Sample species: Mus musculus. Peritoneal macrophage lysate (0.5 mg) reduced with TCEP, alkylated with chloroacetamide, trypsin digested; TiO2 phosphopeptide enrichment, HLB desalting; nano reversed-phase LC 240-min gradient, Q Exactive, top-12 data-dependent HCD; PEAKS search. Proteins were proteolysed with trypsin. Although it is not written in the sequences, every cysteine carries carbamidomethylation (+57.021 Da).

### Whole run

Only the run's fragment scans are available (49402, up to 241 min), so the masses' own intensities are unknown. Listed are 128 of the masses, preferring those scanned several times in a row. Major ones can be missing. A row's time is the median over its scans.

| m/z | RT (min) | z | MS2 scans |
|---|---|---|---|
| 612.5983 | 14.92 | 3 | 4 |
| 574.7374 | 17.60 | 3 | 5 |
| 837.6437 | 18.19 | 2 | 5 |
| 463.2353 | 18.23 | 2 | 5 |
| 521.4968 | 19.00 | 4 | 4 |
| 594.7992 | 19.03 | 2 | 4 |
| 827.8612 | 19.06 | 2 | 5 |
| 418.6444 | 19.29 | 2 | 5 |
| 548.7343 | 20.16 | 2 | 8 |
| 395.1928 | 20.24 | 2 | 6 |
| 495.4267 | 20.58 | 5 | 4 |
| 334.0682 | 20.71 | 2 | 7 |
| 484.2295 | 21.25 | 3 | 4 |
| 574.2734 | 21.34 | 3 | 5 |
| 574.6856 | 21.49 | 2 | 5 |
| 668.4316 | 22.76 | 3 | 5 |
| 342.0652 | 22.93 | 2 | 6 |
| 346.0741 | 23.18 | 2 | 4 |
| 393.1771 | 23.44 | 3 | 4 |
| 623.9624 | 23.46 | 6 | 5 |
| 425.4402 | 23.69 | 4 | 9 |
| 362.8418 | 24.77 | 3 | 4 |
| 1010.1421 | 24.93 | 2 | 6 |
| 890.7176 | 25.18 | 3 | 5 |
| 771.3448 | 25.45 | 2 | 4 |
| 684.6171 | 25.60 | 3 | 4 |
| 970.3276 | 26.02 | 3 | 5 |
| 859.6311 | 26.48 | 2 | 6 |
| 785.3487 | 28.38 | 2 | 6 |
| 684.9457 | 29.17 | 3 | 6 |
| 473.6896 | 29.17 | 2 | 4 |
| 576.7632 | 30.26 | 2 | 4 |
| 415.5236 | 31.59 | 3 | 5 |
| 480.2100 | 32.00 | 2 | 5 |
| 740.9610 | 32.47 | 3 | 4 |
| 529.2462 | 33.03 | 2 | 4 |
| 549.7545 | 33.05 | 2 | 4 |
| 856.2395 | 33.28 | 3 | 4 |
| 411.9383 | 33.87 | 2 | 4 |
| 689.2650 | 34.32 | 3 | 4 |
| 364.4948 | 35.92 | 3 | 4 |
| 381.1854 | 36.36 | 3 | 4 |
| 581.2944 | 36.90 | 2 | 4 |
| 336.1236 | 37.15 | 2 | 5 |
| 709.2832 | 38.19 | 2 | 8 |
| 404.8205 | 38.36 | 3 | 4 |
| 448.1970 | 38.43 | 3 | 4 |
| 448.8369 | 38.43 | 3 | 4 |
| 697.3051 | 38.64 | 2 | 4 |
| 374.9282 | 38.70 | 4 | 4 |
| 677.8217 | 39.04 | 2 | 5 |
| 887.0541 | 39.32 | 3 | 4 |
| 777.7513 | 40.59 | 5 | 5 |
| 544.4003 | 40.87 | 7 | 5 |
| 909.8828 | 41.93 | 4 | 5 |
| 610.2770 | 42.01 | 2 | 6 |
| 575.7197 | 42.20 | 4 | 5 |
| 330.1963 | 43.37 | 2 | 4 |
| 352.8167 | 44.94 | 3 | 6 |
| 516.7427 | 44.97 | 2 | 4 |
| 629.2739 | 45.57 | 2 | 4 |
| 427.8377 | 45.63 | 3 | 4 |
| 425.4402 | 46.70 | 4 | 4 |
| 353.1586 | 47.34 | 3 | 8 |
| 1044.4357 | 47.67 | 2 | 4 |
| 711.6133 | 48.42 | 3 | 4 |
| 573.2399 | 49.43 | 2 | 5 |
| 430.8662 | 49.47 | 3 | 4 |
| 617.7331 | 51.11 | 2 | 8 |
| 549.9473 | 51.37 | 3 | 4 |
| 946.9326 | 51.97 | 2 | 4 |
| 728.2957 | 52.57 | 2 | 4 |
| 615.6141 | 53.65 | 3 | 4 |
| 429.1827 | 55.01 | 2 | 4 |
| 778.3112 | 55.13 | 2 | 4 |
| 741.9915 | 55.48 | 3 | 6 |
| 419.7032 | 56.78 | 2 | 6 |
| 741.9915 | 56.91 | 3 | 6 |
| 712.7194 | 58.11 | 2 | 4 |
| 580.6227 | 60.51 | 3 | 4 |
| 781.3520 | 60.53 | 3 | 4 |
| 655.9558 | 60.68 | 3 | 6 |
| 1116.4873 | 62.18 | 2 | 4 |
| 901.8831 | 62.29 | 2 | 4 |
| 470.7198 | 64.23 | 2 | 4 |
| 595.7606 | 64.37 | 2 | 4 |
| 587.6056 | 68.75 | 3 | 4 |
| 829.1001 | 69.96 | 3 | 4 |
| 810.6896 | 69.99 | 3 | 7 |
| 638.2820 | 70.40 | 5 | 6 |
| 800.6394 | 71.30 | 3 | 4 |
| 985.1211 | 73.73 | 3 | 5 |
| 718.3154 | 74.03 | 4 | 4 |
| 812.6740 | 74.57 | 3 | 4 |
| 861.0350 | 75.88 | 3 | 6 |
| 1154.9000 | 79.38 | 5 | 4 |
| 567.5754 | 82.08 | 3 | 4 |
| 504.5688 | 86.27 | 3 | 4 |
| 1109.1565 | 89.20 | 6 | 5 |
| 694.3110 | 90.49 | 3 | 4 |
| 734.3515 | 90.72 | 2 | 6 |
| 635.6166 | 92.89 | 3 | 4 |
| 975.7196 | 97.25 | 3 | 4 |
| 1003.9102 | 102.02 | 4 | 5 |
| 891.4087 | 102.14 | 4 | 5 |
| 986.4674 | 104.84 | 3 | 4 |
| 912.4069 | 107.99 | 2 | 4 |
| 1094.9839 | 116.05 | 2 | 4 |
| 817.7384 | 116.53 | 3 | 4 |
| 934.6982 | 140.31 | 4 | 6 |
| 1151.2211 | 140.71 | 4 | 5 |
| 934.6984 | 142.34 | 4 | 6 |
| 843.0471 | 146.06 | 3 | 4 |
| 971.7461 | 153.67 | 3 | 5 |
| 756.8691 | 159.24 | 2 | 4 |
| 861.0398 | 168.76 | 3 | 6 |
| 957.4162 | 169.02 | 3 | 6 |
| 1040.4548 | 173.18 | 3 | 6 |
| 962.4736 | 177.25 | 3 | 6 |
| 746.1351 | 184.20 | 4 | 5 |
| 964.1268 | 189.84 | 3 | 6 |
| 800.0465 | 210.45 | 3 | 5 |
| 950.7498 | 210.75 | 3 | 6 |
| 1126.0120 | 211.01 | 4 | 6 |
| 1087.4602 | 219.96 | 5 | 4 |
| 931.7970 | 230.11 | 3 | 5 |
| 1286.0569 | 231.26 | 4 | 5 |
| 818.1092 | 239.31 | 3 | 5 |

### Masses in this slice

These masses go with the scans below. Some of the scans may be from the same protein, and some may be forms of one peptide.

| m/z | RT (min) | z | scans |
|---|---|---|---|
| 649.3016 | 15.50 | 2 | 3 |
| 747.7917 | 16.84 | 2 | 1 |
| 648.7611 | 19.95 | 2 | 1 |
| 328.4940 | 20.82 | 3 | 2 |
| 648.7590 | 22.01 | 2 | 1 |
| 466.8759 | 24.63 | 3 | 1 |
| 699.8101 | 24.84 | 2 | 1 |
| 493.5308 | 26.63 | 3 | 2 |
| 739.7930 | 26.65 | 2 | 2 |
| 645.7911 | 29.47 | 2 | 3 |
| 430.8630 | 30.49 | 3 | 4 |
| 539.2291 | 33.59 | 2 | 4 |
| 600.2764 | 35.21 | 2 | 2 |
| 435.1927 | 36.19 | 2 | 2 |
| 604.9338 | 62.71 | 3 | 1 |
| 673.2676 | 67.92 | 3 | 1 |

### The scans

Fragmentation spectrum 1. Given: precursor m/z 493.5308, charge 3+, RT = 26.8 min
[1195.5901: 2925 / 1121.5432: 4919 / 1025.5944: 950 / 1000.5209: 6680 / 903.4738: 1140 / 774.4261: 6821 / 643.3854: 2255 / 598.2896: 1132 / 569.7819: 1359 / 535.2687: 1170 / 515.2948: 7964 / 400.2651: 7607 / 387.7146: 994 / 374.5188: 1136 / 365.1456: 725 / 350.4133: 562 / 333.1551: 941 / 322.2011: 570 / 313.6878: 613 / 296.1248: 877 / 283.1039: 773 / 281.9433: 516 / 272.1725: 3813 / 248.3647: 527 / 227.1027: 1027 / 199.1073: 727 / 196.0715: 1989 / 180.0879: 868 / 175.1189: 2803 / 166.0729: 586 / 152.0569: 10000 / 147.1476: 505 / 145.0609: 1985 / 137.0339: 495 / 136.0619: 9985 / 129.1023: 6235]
Labelled peaks: 175.1189 [y1], 272.1725 [y2], 400.2651 [y3], 515.2948 [y4], 643.3854 [y5], 322.2011 [y5 2+], 774.4261 [y6], 387.7146 [y6 2+], 903.4738 [y7], 1000.5209 [y8], 145.0609 [b2], 313.6878 [y5-NH3 2+], 535.2687 [y9-H3PO4 2+], 199.1073 [internal PE-CO], 227.1027 [internal PE]
Putative peptide: SGS[+79.9663]S[+79.9663]PEMKDKPR
Confidence in the match: probable
Runners-up: S[+79.9663]GSS[+79.9663]PEMKDKPR, unlikely
Too few site-determining ions to place the modification firmly.
Protein: Serine/arginine repetitive matrix protein 2 (Srrm2, Q8BTI8)

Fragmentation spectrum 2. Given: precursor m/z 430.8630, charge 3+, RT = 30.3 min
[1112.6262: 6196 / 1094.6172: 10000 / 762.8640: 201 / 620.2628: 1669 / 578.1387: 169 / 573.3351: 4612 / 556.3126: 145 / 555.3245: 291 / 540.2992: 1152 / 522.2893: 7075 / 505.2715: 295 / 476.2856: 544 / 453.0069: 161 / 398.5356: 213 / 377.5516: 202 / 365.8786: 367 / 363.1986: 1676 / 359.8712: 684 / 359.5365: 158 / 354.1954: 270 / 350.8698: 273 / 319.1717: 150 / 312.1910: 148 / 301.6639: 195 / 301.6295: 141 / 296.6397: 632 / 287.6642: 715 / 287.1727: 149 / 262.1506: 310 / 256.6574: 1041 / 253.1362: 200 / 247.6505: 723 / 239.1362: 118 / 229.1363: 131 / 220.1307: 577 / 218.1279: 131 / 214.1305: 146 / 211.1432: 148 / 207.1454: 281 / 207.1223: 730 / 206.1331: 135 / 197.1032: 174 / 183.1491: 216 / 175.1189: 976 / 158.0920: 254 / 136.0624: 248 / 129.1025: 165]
Labelled peaks: 175.1189 [y1], 262.1506 [y2], 363.1986 [y3], 476.2856 [y4], 573.3351 [y5], 287.1727 [y5 2+], 214.1305 [b2], 158.0920 [y1-NH3], 555.3245 [y5-H2O], 556.3126 [y5-NH3], 197.1032 [b2-NH3], 220.1307 [b4-H3PO4 2+], 620.2628 [b5-H3PO4], 312.1910 [internal PLT]
Putative peptide: GRS[+79.9663]RT[+79.9663]PLTSR
Confidence in the match: confident
Protein: Serine/arginine repetitive matrix protein 2 (Srrm2, Q8BTI8)

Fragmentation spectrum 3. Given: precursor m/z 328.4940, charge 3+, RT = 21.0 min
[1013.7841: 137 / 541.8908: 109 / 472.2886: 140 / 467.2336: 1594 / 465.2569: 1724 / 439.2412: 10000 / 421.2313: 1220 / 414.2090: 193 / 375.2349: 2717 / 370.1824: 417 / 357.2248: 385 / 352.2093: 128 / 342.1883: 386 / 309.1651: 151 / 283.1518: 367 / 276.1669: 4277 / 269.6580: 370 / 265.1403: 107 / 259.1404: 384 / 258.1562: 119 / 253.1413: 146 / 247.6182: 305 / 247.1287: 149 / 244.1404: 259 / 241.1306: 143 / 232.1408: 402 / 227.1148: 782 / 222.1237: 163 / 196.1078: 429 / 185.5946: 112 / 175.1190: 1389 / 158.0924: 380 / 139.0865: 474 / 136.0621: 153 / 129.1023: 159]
Labelled peaks: 175.1190 [y1], 276.1669 [y2], 375.2349 [y3], 472.2886 [y4], 244.1404 [b2], 158.0924 [y1-NH3], 258.1562 [y2-H2O], 259.1404 [y2-NH3], 357.2248 [y3-H2O], 227.1148 [b2-NH3], 414.2090 [b4-H3PO4]
Putative peptide: SRTS[+79.9663]PVTR
Confidence in the match: likely
Runners-up: SRT[+79.9663]SPVTR, unlikely
Too few site-determining ions to place the modification firmly.
Protein: Serine/arginine repetitive matrix protein 2 (Srrm2, Q8BTI8)

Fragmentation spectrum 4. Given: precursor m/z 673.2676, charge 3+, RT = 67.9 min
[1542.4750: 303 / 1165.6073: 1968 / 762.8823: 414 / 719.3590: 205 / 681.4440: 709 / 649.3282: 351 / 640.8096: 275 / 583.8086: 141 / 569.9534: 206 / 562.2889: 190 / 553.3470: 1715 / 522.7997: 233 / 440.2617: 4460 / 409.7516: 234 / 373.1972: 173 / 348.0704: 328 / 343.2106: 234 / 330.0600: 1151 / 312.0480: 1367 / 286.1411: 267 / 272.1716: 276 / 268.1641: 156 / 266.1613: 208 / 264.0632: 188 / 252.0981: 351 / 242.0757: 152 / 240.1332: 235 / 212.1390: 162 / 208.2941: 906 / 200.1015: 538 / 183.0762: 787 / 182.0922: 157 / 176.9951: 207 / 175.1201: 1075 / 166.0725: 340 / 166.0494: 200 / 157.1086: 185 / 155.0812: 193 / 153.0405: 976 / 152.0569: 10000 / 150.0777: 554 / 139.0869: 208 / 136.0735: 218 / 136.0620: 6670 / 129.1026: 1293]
Labelled peaks: 175.1201 [y1], 272.1716 [y2], 343.2106 [y3], 440.2617 [y4], 553.3470 [y5], 681.4440 [y6], 409.7516 [y7 2+], 522.7997 [y9 2+], 200.1015 [b2], 157.1086 [y1-H2O], 640.8096 [y11-H3PO4 2+], 182.0922 [b2-H2O], 183.0762 [b2-NH3]
Putative peptide: AQS[+79.9663]GTDS[+79.9663]S[+79.9663]PEHKIPAPR
Confidence in the match: likely
Runners-up: AQSGT[+79.9663]DS[+79.9663]S[+79.9663]PEHKIPAPR, unlikely
Too few site-determining ions to place the modification firmly.
Protein: Serine/arginine repetitive matrix protein 2 (Srrm2, Q8BTI8)

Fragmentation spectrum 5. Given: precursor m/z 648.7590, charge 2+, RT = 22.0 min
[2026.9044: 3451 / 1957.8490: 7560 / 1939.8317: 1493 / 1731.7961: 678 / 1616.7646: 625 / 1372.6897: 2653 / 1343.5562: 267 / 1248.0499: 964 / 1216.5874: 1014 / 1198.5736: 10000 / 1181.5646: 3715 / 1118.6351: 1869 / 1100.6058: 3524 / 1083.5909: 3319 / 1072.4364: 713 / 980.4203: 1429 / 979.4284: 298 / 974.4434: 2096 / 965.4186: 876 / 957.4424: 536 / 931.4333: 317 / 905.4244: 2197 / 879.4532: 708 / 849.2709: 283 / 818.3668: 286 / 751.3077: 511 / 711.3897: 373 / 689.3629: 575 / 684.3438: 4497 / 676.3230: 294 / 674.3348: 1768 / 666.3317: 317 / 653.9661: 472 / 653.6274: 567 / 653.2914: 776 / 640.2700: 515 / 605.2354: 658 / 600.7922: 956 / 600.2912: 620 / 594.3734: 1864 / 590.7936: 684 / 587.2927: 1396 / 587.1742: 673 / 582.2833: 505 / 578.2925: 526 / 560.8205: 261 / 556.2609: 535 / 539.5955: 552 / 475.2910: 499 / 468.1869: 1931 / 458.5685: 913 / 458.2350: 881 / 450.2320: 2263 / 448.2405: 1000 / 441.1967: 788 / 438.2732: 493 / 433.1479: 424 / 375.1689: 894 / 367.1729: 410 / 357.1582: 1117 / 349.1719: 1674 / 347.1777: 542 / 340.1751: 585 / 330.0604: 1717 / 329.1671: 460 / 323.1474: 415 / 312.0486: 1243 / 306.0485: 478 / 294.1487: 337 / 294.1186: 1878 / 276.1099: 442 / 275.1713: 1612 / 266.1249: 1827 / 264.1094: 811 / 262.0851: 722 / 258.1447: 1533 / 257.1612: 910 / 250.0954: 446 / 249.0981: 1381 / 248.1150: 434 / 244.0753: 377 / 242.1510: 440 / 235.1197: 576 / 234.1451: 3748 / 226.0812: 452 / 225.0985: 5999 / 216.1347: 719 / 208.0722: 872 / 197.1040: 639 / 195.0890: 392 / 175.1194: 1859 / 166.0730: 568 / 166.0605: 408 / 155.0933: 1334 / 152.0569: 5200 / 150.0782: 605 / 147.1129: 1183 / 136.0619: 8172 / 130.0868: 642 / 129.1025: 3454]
Labelled peaks: 147.1129 [y1], 234.1451 [y2], 349.1719 [y3], 448.2405 [y4], 674.3348 [y6], 905.4244 [y9], 225.0985 [b2], 849.2709 [b8], 129.1025 [y1-H2O], 130.0868 [y1-NH3], 216.1347 [y2-H2O], 974.4434 [y10-H3PO4], 294.1186 [b3-H3PO4], 751.3077 [b8-H3PO4], 197.1040 [a2]
Putative peptide: SHS[+79.9663]GSSPEVDSK
Confidence in the match: confident
Protein: Serine/arginine repetitive matrix protein 2 (Srrm2, Q8BTI8)

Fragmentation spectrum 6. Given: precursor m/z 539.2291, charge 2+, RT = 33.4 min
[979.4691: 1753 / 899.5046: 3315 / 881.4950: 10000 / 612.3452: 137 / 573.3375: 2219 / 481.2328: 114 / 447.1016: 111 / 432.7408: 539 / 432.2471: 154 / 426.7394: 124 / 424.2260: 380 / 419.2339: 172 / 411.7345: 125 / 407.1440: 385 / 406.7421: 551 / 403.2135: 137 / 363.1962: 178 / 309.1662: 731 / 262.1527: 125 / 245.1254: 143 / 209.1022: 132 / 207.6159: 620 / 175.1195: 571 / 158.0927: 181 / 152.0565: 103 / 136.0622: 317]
Against scan 2, this peptide measures about 213.12 Da lighter. Recurring here: that scan's y1, y2, y3 and y5.
Labelled peaks: 175.1195 [y1], 262.1527 [y2], 363.1962 [y3], 573.3375 [y5], 158.0927 [y1-NH3], 245.1254 [y2-NH3], 406.7421 [y7-H3PO4 2+], 407.1440 [b3-H3PO4]
Putative peptide: S[+79.9663]RT[+79.9663]PLTSR
Confidence in the match: probable
Protein: Serine/arginine repetitive matrix protein 2 (Srrm2, Q8BTI8)

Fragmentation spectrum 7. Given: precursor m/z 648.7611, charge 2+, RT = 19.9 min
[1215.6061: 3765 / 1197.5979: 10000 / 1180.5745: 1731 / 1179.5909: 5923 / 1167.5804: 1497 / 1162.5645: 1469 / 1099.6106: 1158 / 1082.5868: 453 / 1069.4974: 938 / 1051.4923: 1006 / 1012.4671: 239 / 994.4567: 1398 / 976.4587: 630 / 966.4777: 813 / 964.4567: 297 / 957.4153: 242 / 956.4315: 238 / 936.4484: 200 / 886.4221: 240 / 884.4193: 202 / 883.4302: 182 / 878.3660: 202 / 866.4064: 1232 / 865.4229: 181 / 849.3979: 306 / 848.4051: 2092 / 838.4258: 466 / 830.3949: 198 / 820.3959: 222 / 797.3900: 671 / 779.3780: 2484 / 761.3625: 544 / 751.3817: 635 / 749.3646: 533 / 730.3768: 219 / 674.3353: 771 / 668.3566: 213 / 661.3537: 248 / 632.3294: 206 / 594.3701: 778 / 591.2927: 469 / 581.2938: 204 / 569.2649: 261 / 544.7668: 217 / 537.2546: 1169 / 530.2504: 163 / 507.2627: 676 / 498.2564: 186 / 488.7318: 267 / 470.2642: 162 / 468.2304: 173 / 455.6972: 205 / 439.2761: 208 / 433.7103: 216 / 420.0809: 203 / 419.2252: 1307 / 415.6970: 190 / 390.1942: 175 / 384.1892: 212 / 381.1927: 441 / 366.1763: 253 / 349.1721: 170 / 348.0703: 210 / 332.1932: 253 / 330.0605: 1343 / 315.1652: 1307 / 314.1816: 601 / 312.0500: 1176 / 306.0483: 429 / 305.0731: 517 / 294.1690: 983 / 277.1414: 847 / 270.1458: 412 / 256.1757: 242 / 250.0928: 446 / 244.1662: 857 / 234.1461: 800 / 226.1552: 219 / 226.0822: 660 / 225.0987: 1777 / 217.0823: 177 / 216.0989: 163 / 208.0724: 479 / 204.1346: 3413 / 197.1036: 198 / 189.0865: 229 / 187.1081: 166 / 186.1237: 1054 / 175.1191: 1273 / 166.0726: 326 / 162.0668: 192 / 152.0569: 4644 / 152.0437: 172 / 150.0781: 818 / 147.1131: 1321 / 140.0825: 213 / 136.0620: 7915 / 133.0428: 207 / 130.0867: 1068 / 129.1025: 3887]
The same precursor as scan 5, but 2 min earlier. Recurring here: that scan's b2, y1, y2, y3 and y6.
Labelled peaks: 147.1131 [y1], 234.1461 [y2], 349.1721 [y3], 674.3353 [y6], 761.3625 [y7], 381.1927 [y7 2+], 848.4051 [y8], 225.0987 [b2], 129.1025 [y1-H2O], 130.0867 [y1-NH3], 830.3949 [y8-H2O], 415.6970 [y8-H2O 2+], 197.1036 [a2]
Putative peptide: SHS[+79.9663]GSSPEVDSK
Confidence in the match: probable
Protein: Serine/arginine repetitive matrix protein 2 (Srrm2, Q8BTI8)

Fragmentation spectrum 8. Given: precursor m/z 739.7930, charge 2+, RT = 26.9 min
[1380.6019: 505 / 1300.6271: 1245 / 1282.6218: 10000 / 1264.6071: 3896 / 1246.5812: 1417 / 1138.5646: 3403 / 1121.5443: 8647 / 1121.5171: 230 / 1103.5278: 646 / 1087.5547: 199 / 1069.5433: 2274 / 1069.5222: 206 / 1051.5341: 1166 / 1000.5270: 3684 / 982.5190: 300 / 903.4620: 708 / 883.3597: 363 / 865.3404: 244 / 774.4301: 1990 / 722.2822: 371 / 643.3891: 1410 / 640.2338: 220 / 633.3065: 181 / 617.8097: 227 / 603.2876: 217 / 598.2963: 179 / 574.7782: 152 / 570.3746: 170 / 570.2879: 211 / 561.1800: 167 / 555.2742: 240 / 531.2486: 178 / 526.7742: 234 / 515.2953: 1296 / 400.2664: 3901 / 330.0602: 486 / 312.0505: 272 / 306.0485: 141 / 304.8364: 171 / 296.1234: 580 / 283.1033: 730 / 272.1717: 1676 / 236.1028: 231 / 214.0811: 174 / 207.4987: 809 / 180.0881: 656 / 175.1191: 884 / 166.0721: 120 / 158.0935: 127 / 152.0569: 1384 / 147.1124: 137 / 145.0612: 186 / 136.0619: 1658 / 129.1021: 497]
The same neutral mass as scan 1, at another charge and at about the same time. Shared peaks include scan 1's b2, y1, y2, y3, y4, y5, y6 and y8.
Labelled peaks: 175.1191 [y1], 272.1717 [y2], 400.2664 [y3], 515.2953 [y4], 643.3891 [y5], 774.4301 [y6], 1000.5270 [y8], 145.0612 [b2], 158.0935 [y1-NH3], 982.5190 [y8-H2O], 1069.5433 [y9-H3PO4], 214.0811 [b3-H3PO4]
Putative peptide: SGS[+79.9663]S[+79.9663]PEMKDKPR
Confidence in the match: probable
Runners-up: S[+79.9663]GSS[+79.9663]PEMKDKPR, unlikely
Too few site-determining ions to place the modification firmly.
Protein: Serine/arginine repetitive matrix protein 2 (Srrm2, Q8BTI8)

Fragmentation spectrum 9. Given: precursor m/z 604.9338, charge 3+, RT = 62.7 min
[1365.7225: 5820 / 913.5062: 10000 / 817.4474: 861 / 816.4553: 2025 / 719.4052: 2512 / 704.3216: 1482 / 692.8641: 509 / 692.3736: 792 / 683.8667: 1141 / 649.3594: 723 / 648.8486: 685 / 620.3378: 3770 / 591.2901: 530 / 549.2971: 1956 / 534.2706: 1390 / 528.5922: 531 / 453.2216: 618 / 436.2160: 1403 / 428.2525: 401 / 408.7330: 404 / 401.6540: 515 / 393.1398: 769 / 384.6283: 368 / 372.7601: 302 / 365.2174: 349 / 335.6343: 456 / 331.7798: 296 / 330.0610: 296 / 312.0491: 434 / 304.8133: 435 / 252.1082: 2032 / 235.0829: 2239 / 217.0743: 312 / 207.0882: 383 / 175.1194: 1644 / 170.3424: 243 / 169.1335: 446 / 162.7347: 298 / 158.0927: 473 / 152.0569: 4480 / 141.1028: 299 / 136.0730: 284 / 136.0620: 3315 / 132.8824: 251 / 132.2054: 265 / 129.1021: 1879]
Labelled peaks: 175.1194 [y1], 436.2160 [y4], 549.2971 [y5], 620.3378 [y6], 719.4052 [y7], 816.4553 [y8], 408.7330 [y8 2+], 913.5062 [y9], 252.1082 [b2], 158.0927 [y1-NH3], 648.8486 [y13-H3PO4 2+], 235.0829 [b2-NH3], 401.6540 [b7-H3PO4 2+], 365.2174 [internal PPVA]
Putative peptide: NHS[+79.9663]GSRT[+79.9663]PPVALSSSR
Confidence in the match: possible
Runners-up: NHS[+79.9663]GS[+79.9663]RTPPVALSSSR, unlikely
Too few site-determining ions to place the modification firmly.
Protein: Serine/arginine repetitive matrix protein 2 (Srrm2, Q8BTI8)

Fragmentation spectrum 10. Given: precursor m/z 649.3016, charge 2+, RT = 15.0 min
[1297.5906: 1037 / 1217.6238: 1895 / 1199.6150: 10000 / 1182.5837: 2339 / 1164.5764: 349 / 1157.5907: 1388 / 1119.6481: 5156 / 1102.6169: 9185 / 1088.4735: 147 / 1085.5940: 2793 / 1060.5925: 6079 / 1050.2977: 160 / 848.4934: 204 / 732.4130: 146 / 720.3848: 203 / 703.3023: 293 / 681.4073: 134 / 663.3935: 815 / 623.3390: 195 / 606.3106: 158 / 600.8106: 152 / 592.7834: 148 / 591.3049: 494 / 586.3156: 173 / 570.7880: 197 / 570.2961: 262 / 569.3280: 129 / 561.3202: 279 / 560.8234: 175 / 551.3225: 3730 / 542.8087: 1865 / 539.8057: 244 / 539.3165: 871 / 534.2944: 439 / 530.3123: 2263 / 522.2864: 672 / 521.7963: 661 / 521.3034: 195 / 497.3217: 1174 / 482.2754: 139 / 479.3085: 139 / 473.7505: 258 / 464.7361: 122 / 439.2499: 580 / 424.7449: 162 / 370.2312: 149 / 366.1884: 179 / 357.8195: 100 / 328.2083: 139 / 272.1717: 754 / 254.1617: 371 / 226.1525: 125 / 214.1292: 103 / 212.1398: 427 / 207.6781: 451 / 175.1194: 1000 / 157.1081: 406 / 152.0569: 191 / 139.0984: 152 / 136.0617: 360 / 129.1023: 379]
Labelled peaks: 175.1194 [y1], 272.1717 [y2], 497.3217 [y4], 214.1292 [b2], 370.2312 [b3], 157.1081 [y1-H2O], 254.1617 [y2-H2O], 479.3085 [y4-H2O], 663.3935 [y6-H3PO4], 439.2499 [b4-H3PO4], 703.3023 [b6-H3PO4], 1297.5906 [parent]
Putative peptide: RGRS[+79.9663]PS[+79.9663]PKPR
Confidence in the match: probable
Protein: Serine/arginine repetitive matrix protein 2 (Srrm2, Q8BTI8)

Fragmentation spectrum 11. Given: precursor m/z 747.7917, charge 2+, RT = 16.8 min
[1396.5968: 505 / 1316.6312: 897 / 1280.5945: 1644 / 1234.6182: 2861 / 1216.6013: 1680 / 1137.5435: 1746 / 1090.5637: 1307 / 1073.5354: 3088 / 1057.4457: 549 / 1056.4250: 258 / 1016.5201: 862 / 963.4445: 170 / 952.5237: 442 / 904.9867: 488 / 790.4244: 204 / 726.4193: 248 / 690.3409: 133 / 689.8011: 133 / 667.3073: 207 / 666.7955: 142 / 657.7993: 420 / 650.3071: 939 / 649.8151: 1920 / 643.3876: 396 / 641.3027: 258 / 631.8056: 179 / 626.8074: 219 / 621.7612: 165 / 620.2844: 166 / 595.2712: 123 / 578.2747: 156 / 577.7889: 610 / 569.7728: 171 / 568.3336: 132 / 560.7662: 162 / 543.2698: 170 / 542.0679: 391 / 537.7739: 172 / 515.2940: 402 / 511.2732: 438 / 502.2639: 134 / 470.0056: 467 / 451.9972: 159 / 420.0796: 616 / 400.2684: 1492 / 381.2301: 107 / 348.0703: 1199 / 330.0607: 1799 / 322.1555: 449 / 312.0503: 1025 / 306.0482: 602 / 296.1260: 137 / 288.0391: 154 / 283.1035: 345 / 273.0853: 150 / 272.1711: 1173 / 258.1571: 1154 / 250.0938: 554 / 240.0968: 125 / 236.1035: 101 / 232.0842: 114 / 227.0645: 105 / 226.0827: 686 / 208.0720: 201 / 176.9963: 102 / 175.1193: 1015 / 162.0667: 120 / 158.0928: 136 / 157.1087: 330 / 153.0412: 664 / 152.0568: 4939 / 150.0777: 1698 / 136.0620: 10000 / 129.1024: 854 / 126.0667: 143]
Labelled peaks: 175.1193 [y1], 272.1711 [y2], 400.2684 [y3], 515.2940 [y4], 643.3876 [y5], 790.4244 [y6], 1016.5201 [y8], 157.1087 [y1-H2O], 158.0928 [y1-NH3], 952.5237 [y8-CH4SO], 543.2698 [y9-H3PO4 2+]
Putative peptide: S[+79.9663]GSS[+79.9663]PEM[+15.9949]KDKPR
Confidence in the match: possible
Runners-up: SGS[+79.9663]S[+79.9663]PEM[+15.9949]KDKPR, possible
Too few site-determining ions to place the modification firmly.
Protein: Serine/arginine repetitive matrix protein 2 (Srrm2, Q8BTI8)

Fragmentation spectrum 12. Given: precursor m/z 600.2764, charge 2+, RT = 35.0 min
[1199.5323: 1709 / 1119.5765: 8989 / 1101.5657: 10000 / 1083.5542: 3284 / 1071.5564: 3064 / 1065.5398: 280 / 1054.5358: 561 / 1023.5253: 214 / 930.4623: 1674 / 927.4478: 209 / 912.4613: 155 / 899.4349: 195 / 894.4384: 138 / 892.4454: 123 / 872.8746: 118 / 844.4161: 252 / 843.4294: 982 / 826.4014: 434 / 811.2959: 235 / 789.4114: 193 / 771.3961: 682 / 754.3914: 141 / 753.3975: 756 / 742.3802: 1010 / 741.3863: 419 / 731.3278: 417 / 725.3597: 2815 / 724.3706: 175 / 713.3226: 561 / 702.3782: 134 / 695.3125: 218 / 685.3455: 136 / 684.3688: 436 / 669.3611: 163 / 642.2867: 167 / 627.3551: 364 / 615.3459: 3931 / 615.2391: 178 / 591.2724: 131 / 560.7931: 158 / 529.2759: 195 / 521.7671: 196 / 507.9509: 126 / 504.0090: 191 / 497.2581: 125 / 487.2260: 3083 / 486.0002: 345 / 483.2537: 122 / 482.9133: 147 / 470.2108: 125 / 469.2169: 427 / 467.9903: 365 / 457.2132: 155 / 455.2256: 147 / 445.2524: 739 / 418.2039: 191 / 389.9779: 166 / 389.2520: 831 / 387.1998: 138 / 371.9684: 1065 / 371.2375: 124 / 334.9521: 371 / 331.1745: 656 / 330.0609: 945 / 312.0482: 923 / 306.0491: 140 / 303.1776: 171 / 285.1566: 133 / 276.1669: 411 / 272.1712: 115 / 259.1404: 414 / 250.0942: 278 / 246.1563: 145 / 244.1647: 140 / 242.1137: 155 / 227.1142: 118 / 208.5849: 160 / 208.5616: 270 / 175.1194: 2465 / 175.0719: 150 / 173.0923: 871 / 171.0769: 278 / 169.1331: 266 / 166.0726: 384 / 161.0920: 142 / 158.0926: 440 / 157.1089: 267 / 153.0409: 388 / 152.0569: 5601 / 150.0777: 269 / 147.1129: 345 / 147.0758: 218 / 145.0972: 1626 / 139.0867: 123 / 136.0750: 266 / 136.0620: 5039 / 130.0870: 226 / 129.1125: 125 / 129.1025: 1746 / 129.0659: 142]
Labelled peaks: 175.1194 [y1], 276.1669 [y2], 389.2520 [y3], 615.3459 [y5], 175.0719 [b2], 331.1745 [b3], 418.2039 [b4], 811.2959 [b7], 157.1089 [y1-H2O], 158.0926 [y1-NH3], 259.1404 [y2-NH3], 371.2375 [y3-H2O], 684.3688 [y6-H3PO4], 771.3961 [y7-H3PO4], 487.2260 [b5-H3PO4], 713.3226 [b7-H3PO4], 826.4014 [b8-H3PO4], 927.4478 [b9-H3PO4], 147.0758 [a2], 303.1776 [a3], 591.2724 [parent-H2O 2+], 129.1125 [immonium R]
Putative peptide: SSRSS[+79.9663]PELTR
Confidence in the match: probable
Runners-up: SSRS[+79.9663]SPELTR, unlikely
Too few site-determining ions to place the modification firmly.
Protein: Serine/arginine repetitive matrix protein 2 (Srrm2, Q8BTI8)

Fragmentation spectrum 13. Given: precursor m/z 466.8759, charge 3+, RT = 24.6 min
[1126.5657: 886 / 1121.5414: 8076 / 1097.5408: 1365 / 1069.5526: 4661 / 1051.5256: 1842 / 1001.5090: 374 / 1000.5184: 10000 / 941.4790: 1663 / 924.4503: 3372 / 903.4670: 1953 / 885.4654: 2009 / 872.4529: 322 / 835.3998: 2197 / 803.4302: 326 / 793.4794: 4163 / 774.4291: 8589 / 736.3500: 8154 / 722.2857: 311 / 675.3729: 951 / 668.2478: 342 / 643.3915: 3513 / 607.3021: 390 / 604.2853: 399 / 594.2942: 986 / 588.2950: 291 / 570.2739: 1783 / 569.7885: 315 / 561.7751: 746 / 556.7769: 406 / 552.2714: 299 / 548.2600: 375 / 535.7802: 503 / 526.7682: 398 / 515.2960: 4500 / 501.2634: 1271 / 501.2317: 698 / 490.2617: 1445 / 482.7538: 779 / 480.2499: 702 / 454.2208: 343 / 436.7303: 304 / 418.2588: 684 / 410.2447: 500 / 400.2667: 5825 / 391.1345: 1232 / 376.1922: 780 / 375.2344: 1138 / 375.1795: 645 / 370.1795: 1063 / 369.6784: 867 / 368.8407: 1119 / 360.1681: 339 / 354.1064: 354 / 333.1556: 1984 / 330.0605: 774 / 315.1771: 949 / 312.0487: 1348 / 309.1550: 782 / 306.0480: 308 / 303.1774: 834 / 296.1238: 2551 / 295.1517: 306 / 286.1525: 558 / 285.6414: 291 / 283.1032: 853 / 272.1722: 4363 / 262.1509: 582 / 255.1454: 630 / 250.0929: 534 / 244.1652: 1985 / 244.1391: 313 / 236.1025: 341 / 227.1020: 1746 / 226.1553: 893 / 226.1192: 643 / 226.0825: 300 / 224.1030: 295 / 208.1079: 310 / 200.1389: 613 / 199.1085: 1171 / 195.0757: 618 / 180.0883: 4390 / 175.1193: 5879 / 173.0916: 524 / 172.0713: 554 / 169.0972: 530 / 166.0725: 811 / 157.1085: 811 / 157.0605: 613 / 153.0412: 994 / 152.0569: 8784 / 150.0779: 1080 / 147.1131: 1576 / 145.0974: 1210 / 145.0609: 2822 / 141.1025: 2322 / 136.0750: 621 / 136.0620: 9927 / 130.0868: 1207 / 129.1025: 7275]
Relative to scan 1, the neutral mass is about 79.96 Da lighter. Recurring here: scan 1's y1, y2, y3, y4, y5, y6, y7 and y8.
Labelled peaks: 175.1193 [y1], 272.1722 [y2], 400.2667 [y3], 515.2960 [y4], 643.3915 [y5], 774.4291 [y6], 903.4670 [y7], 1000.5184 [y8], 145.0609 [b2], 157.1085 [y1-H2O], 255.1454 [y2-NH3], 885.4654 [y7-H2O], 1069.5526 [y9-H3PO4], 607.3021 [y11-H3PO4 2+]
Putative peptide: SGSS[+79.9663]PEMKDKPR
Confidence in the match: likely
Runners-up: SGS[+79.9663]SPEMKDKPR, unlikely
Too few site-determining ions to place the modification firmly.
Protein: Serine/arginine repetitive matrix protein 2 (Srrm2, Q8BTI8)

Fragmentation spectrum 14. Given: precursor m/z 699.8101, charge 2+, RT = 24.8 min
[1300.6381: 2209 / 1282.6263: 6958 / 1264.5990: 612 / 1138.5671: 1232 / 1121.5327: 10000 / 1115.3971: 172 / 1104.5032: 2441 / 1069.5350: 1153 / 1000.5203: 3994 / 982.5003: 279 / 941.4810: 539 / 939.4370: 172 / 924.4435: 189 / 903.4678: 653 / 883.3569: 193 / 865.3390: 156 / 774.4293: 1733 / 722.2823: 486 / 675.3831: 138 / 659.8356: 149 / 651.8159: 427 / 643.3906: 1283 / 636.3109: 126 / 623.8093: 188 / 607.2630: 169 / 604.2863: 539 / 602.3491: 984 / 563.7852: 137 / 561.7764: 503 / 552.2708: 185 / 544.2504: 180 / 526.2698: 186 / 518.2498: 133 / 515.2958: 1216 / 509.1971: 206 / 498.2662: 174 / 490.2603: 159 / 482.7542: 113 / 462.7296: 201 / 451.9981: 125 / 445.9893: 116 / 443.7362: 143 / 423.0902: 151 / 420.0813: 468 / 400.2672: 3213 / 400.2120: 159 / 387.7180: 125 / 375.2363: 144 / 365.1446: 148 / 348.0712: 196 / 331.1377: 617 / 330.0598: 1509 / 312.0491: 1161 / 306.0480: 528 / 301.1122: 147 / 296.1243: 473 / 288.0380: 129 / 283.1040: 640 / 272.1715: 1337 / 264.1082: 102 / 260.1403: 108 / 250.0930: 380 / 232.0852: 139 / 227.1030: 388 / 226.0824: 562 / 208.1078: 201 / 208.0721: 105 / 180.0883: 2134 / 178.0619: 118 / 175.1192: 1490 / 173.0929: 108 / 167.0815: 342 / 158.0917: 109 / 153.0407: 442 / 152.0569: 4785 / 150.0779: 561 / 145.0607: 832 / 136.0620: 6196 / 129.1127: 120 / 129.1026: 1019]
Relative to scan 1, this peptide measures about 79.96 Da lighter. Shared peaks include scan 1's y2, y3, y4, y5, y6, y6 2+, y7 and y8.
Labelled peaks: 175.1192 [y1], 272.1715 [y2], 400.2672 [y3], 515.2958 [y4], 643.3906 [y5], 774.4293 [y6], 387.7180 [y6 2+], 903.4678 [y7], 1000.5203 [y8], 145.0607 [b2], 158.0917 [y1-NH3], 498.2662 [y4-NH3], 301.1122 [b4-H3PO4], 129.1127 [immonium R]
Putative peptide: SGSS[+79.9663]PEMKDKPR
Confidence in the match: probable
Runners-up: SGS[+79.9663]SPEMKDKPR, unlikely
Too few site-determining ions to place the modification firmly.
Protein: Serine/arginine repetitive matrix protein 2 (Srrm2, Q8BTI8)

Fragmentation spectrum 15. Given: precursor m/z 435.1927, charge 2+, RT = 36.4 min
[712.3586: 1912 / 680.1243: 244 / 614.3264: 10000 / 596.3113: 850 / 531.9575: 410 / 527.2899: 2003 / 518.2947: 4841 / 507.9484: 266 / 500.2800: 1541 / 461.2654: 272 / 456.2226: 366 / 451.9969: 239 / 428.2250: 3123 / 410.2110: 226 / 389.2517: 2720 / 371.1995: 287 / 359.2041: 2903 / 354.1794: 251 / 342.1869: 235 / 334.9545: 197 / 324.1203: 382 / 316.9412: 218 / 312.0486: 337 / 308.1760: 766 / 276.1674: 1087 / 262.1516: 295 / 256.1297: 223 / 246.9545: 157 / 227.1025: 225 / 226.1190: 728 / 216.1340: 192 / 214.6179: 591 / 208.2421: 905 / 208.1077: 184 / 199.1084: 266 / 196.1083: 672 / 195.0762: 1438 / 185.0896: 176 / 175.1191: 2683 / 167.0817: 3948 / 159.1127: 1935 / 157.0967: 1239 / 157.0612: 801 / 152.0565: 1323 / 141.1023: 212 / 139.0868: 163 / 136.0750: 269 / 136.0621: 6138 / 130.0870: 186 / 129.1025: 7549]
Relative to scan 12, this peptide measures about 330.17 Da lighter. Shared peaks include scan 12's y1, y2 and y3.
Labelled peaks: 175.1191 [y1], 276.1674 [y2], 389.2517 [y3], 518.2947 [y4], 308.1760 [y5 2+], 500.2800 [y4-H2O], 157.0612 [b2-H3PO4]
Putative peptide: SS[+79.9663]PELTR
Confidence in the match: possible
Runners-up: S[+79.9663]SPELTR, unlikely
Too few site-determining ions to place the modification firmly.
Protein: Serine/arginine repetitive matrix protein 2 (Srrm2, Q8BTI8)

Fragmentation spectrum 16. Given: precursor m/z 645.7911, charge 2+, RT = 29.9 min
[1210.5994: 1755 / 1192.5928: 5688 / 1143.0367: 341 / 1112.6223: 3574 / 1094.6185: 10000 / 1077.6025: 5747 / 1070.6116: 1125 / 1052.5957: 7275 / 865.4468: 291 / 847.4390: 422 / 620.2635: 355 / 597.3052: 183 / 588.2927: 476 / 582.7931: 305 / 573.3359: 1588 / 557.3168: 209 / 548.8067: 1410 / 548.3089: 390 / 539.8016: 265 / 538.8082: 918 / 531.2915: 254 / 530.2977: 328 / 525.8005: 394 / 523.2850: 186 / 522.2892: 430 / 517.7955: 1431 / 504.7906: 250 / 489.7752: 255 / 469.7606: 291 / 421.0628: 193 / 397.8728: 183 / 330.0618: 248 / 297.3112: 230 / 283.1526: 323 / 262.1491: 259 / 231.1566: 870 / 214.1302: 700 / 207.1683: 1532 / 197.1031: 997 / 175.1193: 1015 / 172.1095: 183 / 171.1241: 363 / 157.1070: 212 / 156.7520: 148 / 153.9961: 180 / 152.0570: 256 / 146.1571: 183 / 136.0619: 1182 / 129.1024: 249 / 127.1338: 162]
Same neutral mass as scan 2, in a different charge state and at about the same time. Recurring here: that scan's b2, y1, y2 and y5.
Labelled peaks: 175.1193 [y1], 262.1491 [y2], 573.3359 [y5], 214.1302 [b2], 157.1070 [y1-H2O], 197.1031 [b2-NH3], 283.1526 [b3-H3PO4], 620.2635 [b5-H3PO4]
Putative peptide: GRS[+79.9663]RT[+79.9663]PLTSR
Confidence in the match: probable
Protein: Serine/arginine repetitive matrix protein 2 (Srrm2, Q8BTI8)

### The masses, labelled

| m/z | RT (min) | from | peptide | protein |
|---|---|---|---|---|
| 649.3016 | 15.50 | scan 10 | RGRS[+79.9663]PS[+79.9663]PKPR | Srrm2 |
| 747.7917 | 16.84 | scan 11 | S[+79.9663]GSS[+79.9663]PEM[+15.9949]KDKPR (site uncertain) | Srrm2 |
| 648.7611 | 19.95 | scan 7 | SHS[+79.9663]GSSPEVDSK | Srrm2 |
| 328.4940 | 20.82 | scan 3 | SRTS[+79.9663]PVTR (site uncertain) | Srrm2 |
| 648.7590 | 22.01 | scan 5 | SHS[+79.9663]GSSPEVDSK | Srrm2 |
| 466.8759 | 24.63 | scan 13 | SGSS[+79.9663]PEMKDKPR (site uncertain) | Srrm2 |
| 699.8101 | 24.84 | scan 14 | SGSS[+79.9663]PEMKDKPR (site uncertain) | Srrm2 |
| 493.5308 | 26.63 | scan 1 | SGS[+79.9663]S[+79.9663]PEMKDKPR (site uncertain) | Srrm2 |
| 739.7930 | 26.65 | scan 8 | SGS[+79.9663]S[+79.9663]PEMKDKPR (site uncertain) | Srrm2 |
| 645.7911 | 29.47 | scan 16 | GRS[+79.9663]RT[+79.9663]PLTSR | Srrm2 |
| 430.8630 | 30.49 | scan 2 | GRS[+79.9663]RT[+79.9663]PLTSR | Srrm2 |
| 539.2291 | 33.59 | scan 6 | S[+79.9663]RT[+79.9663]PLTSR | Srrm2 |
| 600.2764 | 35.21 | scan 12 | SSRSS[+79.9663]PELTR (site uncertain) | Srrm2 |
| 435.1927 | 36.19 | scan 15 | SS[+79.9663]PELTR (site uncertain) | Srrm2 |
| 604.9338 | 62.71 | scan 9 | NHS[+79.9663]GSRT[+79.9663]PPVALSSSR (site uncertain) | Srrm2 |
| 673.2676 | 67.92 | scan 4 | AQS[+79.9663]GTDS[+79.9663]S[+79.9663]PEHKIPAPR (site uncertain) | Srrm2 |

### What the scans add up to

- Scans 1, 2, 3, 4, 5, 6, 7, 8, 9, 10, 11, 12, 13, 14, 15 and 16: 10 peptides of Serine/arginine repetitive matrix protein 2 (Srrm2, Q8BTI8). These scans cover residues 1533-1544, 1554-1565, 1570-1586, 1646-1655, 1715-1724, 1796-1805, 1924-1931 and 2050-2065 of its 2703 residues.